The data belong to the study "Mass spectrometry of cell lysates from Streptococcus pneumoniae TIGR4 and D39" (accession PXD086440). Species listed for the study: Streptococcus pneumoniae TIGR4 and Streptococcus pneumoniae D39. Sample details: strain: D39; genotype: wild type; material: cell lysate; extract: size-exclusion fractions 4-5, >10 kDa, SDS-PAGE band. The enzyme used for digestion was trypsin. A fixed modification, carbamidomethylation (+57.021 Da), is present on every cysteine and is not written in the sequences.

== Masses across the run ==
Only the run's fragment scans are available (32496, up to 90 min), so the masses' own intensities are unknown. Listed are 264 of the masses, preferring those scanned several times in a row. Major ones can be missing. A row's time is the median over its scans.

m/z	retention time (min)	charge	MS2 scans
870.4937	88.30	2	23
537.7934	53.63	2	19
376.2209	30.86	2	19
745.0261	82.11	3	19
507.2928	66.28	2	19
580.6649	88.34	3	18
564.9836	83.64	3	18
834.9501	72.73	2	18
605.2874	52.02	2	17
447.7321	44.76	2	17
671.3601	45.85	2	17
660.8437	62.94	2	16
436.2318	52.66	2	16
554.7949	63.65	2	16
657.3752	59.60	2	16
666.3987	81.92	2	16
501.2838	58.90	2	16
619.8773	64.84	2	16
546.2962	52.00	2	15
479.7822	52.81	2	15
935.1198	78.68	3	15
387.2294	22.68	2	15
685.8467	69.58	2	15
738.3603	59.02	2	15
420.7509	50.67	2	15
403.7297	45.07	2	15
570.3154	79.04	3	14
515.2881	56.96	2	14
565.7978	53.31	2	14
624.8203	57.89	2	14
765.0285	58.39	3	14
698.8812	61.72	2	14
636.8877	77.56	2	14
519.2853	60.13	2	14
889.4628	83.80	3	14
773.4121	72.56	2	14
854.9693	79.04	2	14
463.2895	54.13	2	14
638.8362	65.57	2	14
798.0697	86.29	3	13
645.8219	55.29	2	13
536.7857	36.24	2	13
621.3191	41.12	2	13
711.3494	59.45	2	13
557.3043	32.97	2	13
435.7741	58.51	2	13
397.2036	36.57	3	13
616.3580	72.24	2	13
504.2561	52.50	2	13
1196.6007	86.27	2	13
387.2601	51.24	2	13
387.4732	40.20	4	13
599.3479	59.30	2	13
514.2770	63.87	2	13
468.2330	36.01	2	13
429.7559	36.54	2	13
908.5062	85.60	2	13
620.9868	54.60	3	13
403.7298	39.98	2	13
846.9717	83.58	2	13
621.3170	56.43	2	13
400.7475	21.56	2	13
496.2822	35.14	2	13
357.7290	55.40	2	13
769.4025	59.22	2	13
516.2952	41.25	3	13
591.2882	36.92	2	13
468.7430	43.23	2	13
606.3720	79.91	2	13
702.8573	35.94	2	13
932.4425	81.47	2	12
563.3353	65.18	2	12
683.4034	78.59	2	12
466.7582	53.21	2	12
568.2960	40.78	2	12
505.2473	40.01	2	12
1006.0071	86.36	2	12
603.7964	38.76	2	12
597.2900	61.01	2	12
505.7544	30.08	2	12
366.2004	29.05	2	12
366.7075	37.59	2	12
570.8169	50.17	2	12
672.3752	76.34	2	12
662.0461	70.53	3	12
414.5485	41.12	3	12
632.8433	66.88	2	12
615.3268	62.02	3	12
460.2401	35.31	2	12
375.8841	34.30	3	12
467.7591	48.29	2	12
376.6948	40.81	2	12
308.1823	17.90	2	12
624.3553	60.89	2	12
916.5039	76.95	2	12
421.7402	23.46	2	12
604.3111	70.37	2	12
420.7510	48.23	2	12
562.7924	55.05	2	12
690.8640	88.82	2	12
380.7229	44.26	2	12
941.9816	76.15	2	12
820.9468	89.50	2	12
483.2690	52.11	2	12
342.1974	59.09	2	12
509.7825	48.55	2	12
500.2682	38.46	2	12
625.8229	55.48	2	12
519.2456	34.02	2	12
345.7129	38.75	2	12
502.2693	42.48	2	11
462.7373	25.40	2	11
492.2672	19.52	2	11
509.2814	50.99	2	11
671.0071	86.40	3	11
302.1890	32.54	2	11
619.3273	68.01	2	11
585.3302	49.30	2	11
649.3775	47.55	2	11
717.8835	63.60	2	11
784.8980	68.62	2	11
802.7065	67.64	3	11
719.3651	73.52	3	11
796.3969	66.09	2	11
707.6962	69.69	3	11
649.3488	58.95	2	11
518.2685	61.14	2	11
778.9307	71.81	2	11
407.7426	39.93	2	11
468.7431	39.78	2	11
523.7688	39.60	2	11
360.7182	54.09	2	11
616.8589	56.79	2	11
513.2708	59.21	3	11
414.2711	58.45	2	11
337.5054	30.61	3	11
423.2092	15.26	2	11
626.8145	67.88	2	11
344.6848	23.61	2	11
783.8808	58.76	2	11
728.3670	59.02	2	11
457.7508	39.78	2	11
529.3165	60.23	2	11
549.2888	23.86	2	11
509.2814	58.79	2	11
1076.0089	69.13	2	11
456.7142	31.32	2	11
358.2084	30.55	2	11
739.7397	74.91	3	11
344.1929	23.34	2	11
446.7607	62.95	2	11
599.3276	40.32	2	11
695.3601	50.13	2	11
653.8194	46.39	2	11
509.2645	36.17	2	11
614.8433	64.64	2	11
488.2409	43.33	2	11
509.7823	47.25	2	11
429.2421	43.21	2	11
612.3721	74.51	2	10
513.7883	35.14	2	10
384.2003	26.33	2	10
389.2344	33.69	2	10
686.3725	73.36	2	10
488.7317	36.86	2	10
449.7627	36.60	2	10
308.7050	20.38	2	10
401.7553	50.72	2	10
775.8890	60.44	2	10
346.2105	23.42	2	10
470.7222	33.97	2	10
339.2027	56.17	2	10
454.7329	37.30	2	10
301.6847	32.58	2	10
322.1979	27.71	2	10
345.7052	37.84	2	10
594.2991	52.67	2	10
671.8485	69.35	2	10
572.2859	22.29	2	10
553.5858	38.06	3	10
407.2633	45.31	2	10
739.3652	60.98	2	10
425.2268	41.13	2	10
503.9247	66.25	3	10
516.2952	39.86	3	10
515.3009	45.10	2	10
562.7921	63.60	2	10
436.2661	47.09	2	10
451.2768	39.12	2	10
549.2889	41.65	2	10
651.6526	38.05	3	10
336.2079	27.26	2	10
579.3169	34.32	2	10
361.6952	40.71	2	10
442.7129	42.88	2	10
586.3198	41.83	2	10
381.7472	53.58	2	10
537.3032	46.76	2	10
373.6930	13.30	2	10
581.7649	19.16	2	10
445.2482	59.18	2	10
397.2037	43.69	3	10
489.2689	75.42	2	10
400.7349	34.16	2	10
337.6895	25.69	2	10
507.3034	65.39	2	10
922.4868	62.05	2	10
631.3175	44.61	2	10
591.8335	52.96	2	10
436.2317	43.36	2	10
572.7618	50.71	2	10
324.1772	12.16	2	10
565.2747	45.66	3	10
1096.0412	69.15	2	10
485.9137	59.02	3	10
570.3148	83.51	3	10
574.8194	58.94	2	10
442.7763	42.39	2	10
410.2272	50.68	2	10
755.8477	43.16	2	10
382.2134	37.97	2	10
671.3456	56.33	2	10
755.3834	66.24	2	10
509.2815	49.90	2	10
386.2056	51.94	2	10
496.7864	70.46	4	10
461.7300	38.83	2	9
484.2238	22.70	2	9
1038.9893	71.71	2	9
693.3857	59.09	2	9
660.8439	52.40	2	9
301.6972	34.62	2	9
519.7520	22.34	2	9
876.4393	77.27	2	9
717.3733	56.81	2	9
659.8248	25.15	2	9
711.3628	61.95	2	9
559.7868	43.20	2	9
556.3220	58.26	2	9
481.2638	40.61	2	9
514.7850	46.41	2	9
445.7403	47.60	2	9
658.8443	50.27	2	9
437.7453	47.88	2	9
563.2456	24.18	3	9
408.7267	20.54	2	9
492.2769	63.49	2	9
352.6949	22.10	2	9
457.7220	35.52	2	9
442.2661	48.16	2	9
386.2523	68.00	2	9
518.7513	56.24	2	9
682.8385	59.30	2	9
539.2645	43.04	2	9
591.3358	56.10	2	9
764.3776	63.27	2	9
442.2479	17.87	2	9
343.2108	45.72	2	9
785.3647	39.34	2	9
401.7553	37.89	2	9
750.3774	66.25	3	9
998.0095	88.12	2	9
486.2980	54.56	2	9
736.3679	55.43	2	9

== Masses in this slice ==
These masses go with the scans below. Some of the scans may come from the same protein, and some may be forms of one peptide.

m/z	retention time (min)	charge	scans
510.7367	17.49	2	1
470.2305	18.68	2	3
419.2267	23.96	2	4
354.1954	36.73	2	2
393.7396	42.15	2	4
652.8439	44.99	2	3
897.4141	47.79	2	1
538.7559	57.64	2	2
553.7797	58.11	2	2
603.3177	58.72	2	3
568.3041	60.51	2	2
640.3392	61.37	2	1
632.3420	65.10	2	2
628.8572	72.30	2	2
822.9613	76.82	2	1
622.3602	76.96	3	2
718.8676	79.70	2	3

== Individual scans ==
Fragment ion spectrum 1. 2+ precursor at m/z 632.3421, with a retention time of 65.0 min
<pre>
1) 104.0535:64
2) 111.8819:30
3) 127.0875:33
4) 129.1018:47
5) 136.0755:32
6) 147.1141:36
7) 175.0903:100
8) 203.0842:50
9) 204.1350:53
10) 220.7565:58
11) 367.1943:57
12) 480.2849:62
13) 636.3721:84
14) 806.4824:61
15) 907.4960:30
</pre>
Interpreted peaks:
- y1, 147.1141
- y2, 204.1350
- y3, 367.1943
- y4, 480.2849
- y6, 636.3721
- y8, 806.4824
- b2, 203.0842
- y1-H2O, 129.1018
- a2, 175.0903
- Imm-M, 104.0535
- Imm-Y, 136.0755
Top hit: MAGPTGIGVLYGK
ID confidence: near certain
Runners-up: none found

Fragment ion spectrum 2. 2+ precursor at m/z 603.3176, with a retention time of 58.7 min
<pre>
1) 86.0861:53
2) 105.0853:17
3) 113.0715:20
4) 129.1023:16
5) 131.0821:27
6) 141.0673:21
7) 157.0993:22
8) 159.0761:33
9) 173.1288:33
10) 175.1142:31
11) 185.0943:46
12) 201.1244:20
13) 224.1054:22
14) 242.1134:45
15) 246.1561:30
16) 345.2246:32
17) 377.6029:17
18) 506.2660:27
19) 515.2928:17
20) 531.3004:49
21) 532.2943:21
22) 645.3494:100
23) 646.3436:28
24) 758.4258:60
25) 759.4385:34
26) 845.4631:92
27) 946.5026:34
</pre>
Interpreted peaks:
- y2, 246.1561
- y3, 345.2246
- y4, 531.3004
- y5, 645.3494
- y6, 758.4258
- y7, 845.4631
- y8, 946.5026
- b2, 159.0761
- b2-H2O, 141.0673
- b3-H2O, 242.1134
- a2, 131.0821
- SL-CO internal, 173.1288
- SL internal, 201.1244
Top hit: GTTTSLNWVAR
ID confidence: near certain
Runners-up: none found

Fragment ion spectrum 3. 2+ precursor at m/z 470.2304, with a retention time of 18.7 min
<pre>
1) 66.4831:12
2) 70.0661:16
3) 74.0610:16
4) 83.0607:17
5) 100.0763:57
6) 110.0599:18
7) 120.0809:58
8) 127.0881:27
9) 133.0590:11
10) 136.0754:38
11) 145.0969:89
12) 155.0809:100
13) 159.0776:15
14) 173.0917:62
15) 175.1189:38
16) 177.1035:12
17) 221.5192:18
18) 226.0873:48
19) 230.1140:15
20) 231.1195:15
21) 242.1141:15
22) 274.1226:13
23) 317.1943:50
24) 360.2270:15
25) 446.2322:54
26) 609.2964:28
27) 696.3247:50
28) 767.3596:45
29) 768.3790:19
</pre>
Interpreted peaks:
- y1, 175.1189
- y3, 317.1943
- y4, 446.2322
- y5, 609.2964
- y6, 696.3247
- y7, 767.3596
- b2, 173.0917
- b2-H2O, 155.0809
- a2, 145.0969
- AS internal, 159.0776
- Imm-T, 74.0610
- Imm-Y, 136.0754
Top hit: ATASYEAAR
ID confidence: near certain
Runners-up: none found

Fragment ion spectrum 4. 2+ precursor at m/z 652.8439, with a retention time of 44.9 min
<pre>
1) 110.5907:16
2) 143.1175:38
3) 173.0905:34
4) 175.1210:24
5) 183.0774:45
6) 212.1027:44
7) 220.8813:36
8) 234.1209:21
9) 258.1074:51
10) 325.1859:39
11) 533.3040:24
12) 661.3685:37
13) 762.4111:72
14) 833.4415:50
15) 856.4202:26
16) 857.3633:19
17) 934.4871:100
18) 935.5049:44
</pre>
Interpreted peaks:
- y1, 175.1210
- y5, 533.3040
- y6, 661.3685
- y7, 762.4111
- y8, 833.4415
- y9, 934.4871
- b3, 258.1074
- b2-H2O, 183.0774
- a2, 173.0905
Top hit: EAGITATQATVSR
ID confidence: near certain
Runners-up: none found

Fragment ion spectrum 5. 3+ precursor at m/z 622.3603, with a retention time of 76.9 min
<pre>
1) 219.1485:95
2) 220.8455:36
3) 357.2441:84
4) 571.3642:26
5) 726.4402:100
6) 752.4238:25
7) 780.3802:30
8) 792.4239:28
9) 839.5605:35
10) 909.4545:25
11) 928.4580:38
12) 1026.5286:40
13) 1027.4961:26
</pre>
Interpreted peaks:
- y3, 357.2441
- y7, 726.4402
- b10, 1026.5286
- b9-H2O, 909.4545
- a2, 219.1485
Top hit: FVSLAHASNVLGVVNPIK
ID confidence: toss-up
Runners-up: none found

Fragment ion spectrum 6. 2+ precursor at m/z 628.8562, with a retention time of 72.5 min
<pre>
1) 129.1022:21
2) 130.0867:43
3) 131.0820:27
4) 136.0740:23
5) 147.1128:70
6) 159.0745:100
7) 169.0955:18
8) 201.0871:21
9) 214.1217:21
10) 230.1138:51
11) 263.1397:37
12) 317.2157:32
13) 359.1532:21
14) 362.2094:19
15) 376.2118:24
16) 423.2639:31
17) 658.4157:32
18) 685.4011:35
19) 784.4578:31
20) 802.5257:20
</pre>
Interpreted peaks:
- y1, 147.1128
- y3, 423.2639
- y5, 685.4011
- y6, 784.4578
- b2, 159.0745
- b3, 230.1138
- b4, 359.1532
- y1-H2O, 129.1022
- y1-NH3, 130.0867
- a2, 131.0820
- AE internal, 201.0871
- VY internal, 263.1397
- VYV internal, 362.2094
- Imm-Y, 136.0740
Top hit: TGAELVYVYLK as its M+1 isotope
ID confidence: near certain
Runners-up: none found

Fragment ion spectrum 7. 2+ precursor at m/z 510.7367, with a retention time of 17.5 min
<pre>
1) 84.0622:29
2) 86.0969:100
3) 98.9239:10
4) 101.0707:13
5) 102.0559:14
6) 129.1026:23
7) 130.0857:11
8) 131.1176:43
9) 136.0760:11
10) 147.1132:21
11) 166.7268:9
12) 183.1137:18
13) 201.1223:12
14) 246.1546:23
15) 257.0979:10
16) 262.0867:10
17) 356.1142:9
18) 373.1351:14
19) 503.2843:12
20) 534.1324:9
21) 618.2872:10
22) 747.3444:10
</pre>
Interpreted peaks: -
Top hit: not identified

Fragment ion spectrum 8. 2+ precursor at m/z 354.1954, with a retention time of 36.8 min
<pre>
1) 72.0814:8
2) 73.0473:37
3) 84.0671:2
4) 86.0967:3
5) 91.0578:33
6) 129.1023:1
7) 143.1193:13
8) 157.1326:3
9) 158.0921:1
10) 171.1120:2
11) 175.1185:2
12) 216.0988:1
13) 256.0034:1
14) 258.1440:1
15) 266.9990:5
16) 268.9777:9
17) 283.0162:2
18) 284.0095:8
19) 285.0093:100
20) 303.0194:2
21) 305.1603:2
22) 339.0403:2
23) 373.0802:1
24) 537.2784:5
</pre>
Interpreted peaks:
- y1, 175.1185
- y5, 537.2784
- b2, 171.1120
- y1-NH3, 158.0921
- y2-NH3, 305.1603
- a2, 143.1193
- Imm-V, 72.0814
Top hit: VAASGFR
ID confidence: likely
Runners-up: none found

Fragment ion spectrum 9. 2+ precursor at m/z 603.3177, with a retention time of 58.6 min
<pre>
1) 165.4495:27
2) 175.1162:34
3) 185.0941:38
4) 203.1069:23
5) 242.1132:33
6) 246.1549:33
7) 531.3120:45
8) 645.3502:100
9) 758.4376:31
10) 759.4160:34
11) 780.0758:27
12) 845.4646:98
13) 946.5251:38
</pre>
The same precursor as scan 2 and at about the same time. Shared peaks include scan 2's y2, y4, y5, y6 and y7.
Interpreted peaks:
- y1, 175.1162
- y2, 246.1549
- y4, 531.3120
- y5, 645.3502
- y6, 758.4376
- y7, 845.4646
- y8, 946.5251
- b3-H2O, 242.1132
Top hit: GTTTSLNWVAR
ID confidence: near certain
Runners-up: none found

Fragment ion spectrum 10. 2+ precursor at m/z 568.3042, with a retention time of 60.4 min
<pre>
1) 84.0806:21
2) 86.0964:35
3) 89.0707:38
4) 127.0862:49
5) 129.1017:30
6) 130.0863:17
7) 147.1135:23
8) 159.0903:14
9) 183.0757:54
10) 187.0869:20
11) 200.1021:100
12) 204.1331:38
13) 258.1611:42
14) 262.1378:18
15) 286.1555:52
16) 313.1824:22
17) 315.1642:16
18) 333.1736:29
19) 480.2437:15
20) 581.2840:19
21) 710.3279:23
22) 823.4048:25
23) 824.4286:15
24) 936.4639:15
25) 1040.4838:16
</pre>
Interpreted peaks:
- y1, 147.1135
- y2, 262.1378
- y3, 333.1736
- y4, 480.2437
- y5, 581.2840
- y6, 710.3279
- y7, 823.4048
- b2, 200.1021
- b3, 313.1824
- y1-H2O, 129.1017
- y1-NH3, 130.0863
- y3-H2O, 315.1642
- b2-NH3, 183.0757
- Imm-K-NH3, 84.0806
- Imm-L/I, 86.0964
Top hit: AQLIETFADK
ID confidence: near certain
Runners-up: none found

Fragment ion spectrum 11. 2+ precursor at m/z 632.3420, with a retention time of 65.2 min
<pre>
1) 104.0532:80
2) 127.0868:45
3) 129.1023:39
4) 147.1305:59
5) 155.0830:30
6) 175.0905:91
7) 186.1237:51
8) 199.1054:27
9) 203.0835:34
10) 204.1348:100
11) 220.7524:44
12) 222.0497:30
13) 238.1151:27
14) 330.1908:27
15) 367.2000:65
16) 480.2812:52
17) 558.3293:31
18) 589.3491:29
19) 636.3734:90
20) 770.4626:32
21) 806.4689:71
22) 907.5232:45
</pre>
The same precursor as scan 1 and at about the same time. Shared peaks include scan 1's b2, y2, y3, y4, y6 and y8.
Interpreted peaks:
- y2, 204.1348
- y3, 367.2000
- y4, 480.2812
- y6, 636.3734
- y8, 806.4689
- y9, 907.5232
- b2, 203.0835
- y1-H2O, 129.1023
- y2-H2O, 186.1237
- a2, 175.0905
- GP-CO internal, 127.0868
- GP internal, 155.0830
- PT internal, 199.1054
- Imm-M, 104.0532
Top hit: MAGPTGIGVLYGK
ID confidence: near certain
Runners-up: none found

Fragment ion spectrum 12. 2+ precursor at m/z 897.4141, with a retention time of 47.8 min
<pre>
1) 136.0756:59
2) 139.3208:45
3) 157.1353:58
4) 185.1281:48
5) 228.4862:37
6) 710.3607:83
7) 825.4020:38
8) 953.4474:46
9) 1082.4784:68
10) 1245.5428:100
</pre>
Interpreted peaks:
- y6, 710.3607
- y7, 825.4020
- y8, 953.4474
- y9, 1082.4784
- y10, 1245.5428
- b2, 185.1281
- a2, 157.1353
- Imm-Y, 136.0756
Top hit: AINSYYEQDNANVHR
ID confidence: very likely
Runners-up: none found

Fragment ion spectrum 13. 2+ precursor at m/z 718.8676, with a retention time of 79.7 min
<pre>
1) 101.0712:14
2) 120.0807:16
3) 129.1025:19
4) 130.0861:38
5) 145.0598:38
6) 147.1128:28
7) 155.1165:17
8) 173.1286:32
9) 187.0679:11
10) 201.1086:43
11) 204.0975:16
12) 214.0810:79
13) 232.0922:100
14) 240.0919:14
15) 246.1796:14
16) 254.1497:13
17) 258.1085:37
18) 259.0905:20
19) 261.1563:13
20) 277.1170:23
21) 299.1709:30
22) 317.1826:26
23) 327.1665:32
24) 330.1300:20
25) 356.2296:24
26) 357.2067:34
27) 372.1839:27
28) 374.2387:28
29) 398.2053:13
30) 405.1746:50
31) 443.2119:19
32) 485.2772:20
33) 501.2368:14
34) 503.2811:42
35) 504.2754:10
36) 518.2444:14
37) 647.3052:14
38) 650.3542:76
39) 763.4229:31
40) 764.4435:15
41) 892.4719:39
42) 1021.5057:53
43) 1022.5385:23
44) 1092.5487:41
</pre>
Interpreted peaks:
- y1, 147.1128
- y2, 246.1796
- y3, 374.2387
- y4, 503.2811
- y5, 650.3542
- y6, 763.4229
- y7, 892.4719
- y8, 1021.5057
- y9, 1092.5487
- b2, 145.0598
- b3, 232.0922
- y1-H2O, 129.1025
- y1-NH3, 130.0861
- y3-H2O, 356.2296
- y3-NH3, 357.2067
- y4-H2O, 485.2772
- b3-H2O, 214.0810
- b4-H2O, 327.1665
- b5-H2O, 398.2053
- a3, 204.0975
- EQ internal, 258.1085
- EE internal, 259.0905
- IF internal, 261.1563
- FE internal, 277.1170
- AEE internal, 330.1300
- FEQ internal, 405.1746
- LAEE internal, 443.2119
- Imm-Q, 101.0712
- Imm-F, 120.0807
Top hit: SGSLAEEIFEQVK
ID confidence: near certain
Runners-up: none found

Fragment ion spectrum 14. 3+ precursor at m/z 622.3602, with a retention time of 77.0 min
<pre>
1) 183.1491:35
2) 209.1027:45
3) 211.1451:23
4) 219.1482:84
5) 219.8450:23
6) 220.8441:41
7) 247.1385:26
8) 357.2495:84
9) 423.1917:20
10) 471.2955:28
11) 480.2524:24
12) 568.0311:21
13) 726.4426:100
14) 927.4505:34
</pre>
Interpreted peaks:
- y3, 357.2495
- y4, 471.2955
- y7, 726.4426
- b9, 927.4505
- a2, 219.1482
- PI-CO internal, 183.1491
- AH internal, 209.1027
- PI internal, 211.1451
Top hit: FVSLAHASNVLGVVNPIK
ID confidence: toss-up
Runners-up: none found

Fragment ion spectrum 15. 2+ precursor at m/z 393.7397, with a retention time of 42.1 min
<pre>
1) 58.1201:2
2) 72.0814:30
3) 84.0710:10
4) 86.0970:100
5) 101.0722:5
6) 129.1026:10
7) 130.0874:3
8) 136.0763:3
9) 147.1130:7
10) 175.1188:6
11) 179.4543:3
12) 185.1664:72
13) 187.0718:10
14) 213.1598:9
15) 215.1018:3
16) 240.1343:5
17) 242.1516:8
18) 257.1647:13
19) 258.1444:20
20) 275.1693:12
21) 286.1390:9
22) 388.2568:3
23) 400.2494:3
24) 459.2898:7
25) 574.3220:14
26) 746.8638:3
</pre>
Interpreted peaks:
- y1, 147.1130
- y2, 275.1693
- y3, 388.2568
- y4, 459.2898
- y5, 574.3220
- b2, 213.1598
- y1-H2O, 129.1026
- y1-NH3, 130.0874
- y2-NH3, 258.1444
- a2, 185.1664
- DA internal, 187.0718
- VD internal, 215.1018
- LQ internal, 242.1516
- VDA internal, 286.1390
- Imm-V, 72.0814
- Imm-L/I, 86.0970
- Imm-Q, 101.0722
Top hit: LVDALQK
ID confidence: near certain
Runners-up: none found

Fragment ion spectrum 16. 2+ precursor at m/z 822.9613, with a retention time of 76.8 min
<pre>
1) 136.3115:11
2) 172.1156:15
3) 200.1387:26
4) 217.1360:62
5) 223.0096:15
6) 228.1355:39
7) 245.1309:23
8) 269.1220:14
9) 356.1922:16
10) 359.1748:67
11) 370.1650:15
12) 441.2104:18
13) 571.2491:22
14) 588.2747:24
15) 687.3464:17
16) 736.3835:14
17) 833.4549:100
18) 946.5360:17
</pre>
Interpreted peaks:
- y8, 833.4549
- y9, 946.5360
- b2, 245.1309
- b3, 359.1748
- a2, 217.1360
- IN-CO internal, 200.1387
- IN internal, 228.1355
- PGN internal, 269.1220
- NLQ internal, 356.1922
- PGNTA internal, 441.2104
- PGNTAF internal, 588.2747
Top hit: MINLQVIPGNTAFVK
ID confidence: very likely
Runners-up: none found

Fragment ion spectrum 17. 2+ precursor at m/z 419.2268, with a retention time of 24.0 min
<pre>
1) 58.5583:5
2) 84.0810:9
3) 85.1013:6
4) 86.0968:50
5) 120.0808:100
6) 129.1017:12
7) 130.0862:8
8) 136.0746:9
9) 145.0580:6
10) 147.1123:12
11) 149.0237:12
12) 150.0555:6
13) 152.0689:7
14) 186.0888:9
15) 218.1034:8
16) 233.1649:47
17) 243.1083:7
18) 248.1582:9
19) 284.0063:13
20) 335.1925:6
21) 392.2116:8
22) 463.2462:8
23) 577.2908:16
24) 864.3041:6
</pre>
Interpreted peaks:
- y1, 147.1123
- y2, 248.1582
- y3, 335.1925
- y4, 392.2116
- y5, 463.2462
- y6, 577.2908
- y1-H2O, 129.1017
- y1-NH3, 130.0862
- a2, 233.1649
- NAG internal, 243.1083
- Imm-K-NH3, 84.0810
- Imm-L/I, 86.0968
- Imm-F, 120.0808
Top hit: FINAGSTK
ID confidence: near certain
Runners-up: none found

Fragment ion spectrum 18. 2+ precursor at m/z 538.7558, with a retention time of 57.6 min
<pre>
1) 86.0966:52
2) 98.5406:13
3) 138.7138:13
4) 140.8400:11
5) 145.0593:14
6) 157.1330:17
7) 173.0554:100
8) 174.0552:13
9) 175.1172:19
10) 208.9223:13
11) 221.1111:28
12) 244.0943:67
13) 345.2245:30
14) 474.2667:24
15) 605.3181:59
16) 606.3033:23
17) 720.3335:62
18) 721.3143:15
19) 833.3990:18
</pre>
Interpreted peaks:
- y1, 175.1172
- y3, 345.2245
- y4, 474.2667
- y6, 720.3335
- b2, 173.0554
- b3, 244.0943
- a2, 145.0593
- Imm-L/I, 86.0966
Top hit: DGALDMEGLR
ID confidence: near certain
Runners-up: none found

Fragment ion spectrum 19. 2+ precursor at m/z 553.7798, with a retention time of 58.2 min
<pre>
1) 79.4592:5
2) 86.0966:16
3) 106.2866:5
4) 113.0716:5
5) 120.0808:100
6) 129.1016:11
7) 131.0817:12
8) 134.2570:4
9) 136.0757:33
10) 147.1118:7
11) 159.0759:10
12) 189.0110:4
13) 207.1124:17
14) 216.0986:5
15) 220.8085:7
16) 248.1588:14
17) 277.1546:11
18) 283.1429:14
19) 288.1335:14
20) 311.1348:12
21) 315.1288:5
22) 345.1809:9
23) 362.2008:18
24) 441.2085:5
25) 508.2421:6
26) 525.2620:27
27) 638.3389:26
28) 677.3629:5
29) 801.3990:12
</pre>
Interpreted peaks:
- y1, 147.1118
- y2, 248.1588
- y3, 362.2008
- y4, 525.2620
- y5, 638.3389
- y6, 801.3990
- b2, 159.0759
- y1-H2O, 129.1016
- y4-NH3, 508.2421
- b3-H2O, 288.1335
- a2, 131.0817
- NT internal, 216.0986
- YI internal, 277.1546
- FY-CO internal, 283.1429
- FY internal, 311.1348
- Imm-L/I, 86.0966
- Imm-F, 120.0808
- Imm-Y, 136.0757
Top hit: ASFYIYNTK
ID confidence: near certain
Runners-up: none found

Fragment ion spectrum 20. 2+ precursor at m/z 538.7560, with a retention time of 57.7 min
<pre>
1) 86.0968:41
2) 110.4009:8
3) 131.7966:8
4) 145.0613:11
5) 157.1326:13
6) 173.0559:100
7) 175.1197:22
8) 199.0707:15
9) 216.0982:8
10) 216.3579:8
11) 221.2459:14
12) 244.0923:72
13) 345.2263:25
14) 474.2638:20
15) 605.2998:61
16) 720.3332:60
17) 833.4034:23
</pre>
Same precursor as scan 18 and at about the same time. The peaks in common include scan 18's b2, b3, y1, y3, y4 and y6.
Interpreted peaks:
- y1, 175.1197
- y3, 345.2263
- y4, 474.2638
- y5, 605.2998
- y6, 720.3332
- y7, 833.4034
- b2, 173.0559
- b3, 244.0923
- a2, 145.0613
- a3, 216.0982
- Imm-L/I, 86.0968
Top hit: DGALDMEGLR
ID confidence: near certain
Runners-up: none found

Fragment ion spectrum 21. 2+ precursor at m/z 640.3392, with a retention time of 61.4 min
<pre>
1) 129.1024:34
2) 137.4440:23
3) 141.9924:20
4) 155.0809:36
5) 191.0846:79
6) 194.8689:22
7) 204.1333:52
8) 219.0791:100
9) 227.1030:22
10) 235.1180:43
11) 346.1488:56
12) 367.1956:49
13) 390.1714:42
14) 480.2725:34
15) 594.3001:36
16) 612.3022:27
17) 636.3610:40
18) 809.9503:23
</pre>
Against scan 1, the neutral mass is about 15.99 Da heavier. The peaks in common include scan 1's y2, y3, y4 and y6. Moved by the same mass: scan 1's b2 to 219.0791.
Interpreted peaks:
- y2, 204.1333
- y3, 367.1956
- y4, 480.2725
- y6, 636.3610
- b2, 219.0791
- y1-H2O, 129.1024
- b2-CH4SO, 155.0809
- a2, 191.0846
Top hit: M(ox)AGPTGIGVLYGK
ID confidence: very likely
Runners-up: none found

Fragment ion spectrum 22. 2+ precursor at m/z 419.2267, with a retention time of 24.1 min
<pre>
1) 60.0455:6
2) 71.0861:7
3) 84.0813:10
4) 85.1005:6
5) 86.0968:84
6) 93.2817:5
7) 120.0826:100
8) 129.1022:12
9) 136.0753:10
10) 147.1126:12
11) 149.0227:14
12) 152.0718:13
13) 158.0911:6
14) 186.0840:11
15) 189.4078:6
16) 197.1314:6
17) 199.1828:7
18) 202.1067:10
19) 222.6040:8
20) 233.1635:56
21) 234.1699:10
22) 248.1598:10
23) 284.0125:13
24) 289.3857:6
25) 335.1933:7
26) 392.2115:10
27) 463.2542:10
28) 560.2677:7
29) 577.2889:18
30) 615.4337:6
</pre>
The same precursor as scan 17 and at about the same time. Recurring here: scan 17's y1, y2, y3, y4, y5 and y6.
Interpreted peaks:
- y1, 147.1126
- y2, 248.1598
- y3, 335.1933
- y4, 392.2115
- y5, 463.2542
- y6, 577.2889
- y1-H2O, 129.1022
- y6-NH3, 560.2677
- a2, 233.1635
- Imm-S, 60.0455
- Imm-K-NH3, 84.0813
- Imm-L/I, 86.0968
- Imm-F, 120.0826
Top hit: FINAGSTK
ID confidence: near certain
Runners-up: none found

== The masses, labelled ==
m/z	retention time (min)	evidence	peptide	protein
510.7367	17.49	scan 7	unassigned	-
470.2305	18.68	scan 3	ATASYEAAR	sufS
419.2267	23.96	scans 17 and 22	FINAGSTK	sufS
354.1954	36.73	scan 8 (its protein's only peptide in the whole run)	VAASGFR (uncertain)	Lantibiotic synthetase (A0A4J1UA30), if the peptide is right (rests on one peptide)
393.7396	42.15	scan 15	LVDALQK	sufS
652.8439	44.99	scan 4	EAGITATQATVSR	ahrC
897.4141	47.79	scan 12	AINSYYEQDNANVHR	sufS
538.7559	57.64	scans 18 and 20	DGALDMEGLR	sufS
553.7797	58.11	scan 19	ASFYIYNTK	sufS
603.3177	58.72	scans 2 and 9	GTTTSLNWVAR	sufS
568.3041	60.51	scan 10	AQLIETFADK	ahrC
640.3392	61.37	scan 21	M(ox)AGPTGIGVLYGK	sufS
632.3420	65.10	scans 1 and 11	MAGPTGIGVLYGK	sufS
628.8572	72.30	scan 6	TGAELVYVYLK as its M+1 isotope	sufS
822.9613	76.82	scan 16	MINLQVIPGNTAFVK	ahrC
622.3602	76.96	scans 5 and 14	FVSLAHASNVLGVVNPIK (uncertain)	sufS, if the peptide is right
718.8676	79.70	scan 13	SGSLAEEIFEQVK	ahrC

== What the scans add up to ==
- Scans 1, 2, 3, 6, 9, 11, 12, 15, 17, 18, 19, 20, 21 and 22: 9 peptides of Cysteine desulfurase (sufS, A0A0H2ZPW5). These scans cover residues 41-55, 64-72, 78-85, 92-102, 135-155, 224-236, 379-387 and 393-399 of its 408 residues. Scans 5 and 14 may belong here too.
- Scans 4, 10, 13 and 16: 4 peptides of Arginine repressor (ahrC, Q8DPN2). These scans cover residues 31-43, 88-112 and 129-141 of its 143 residues.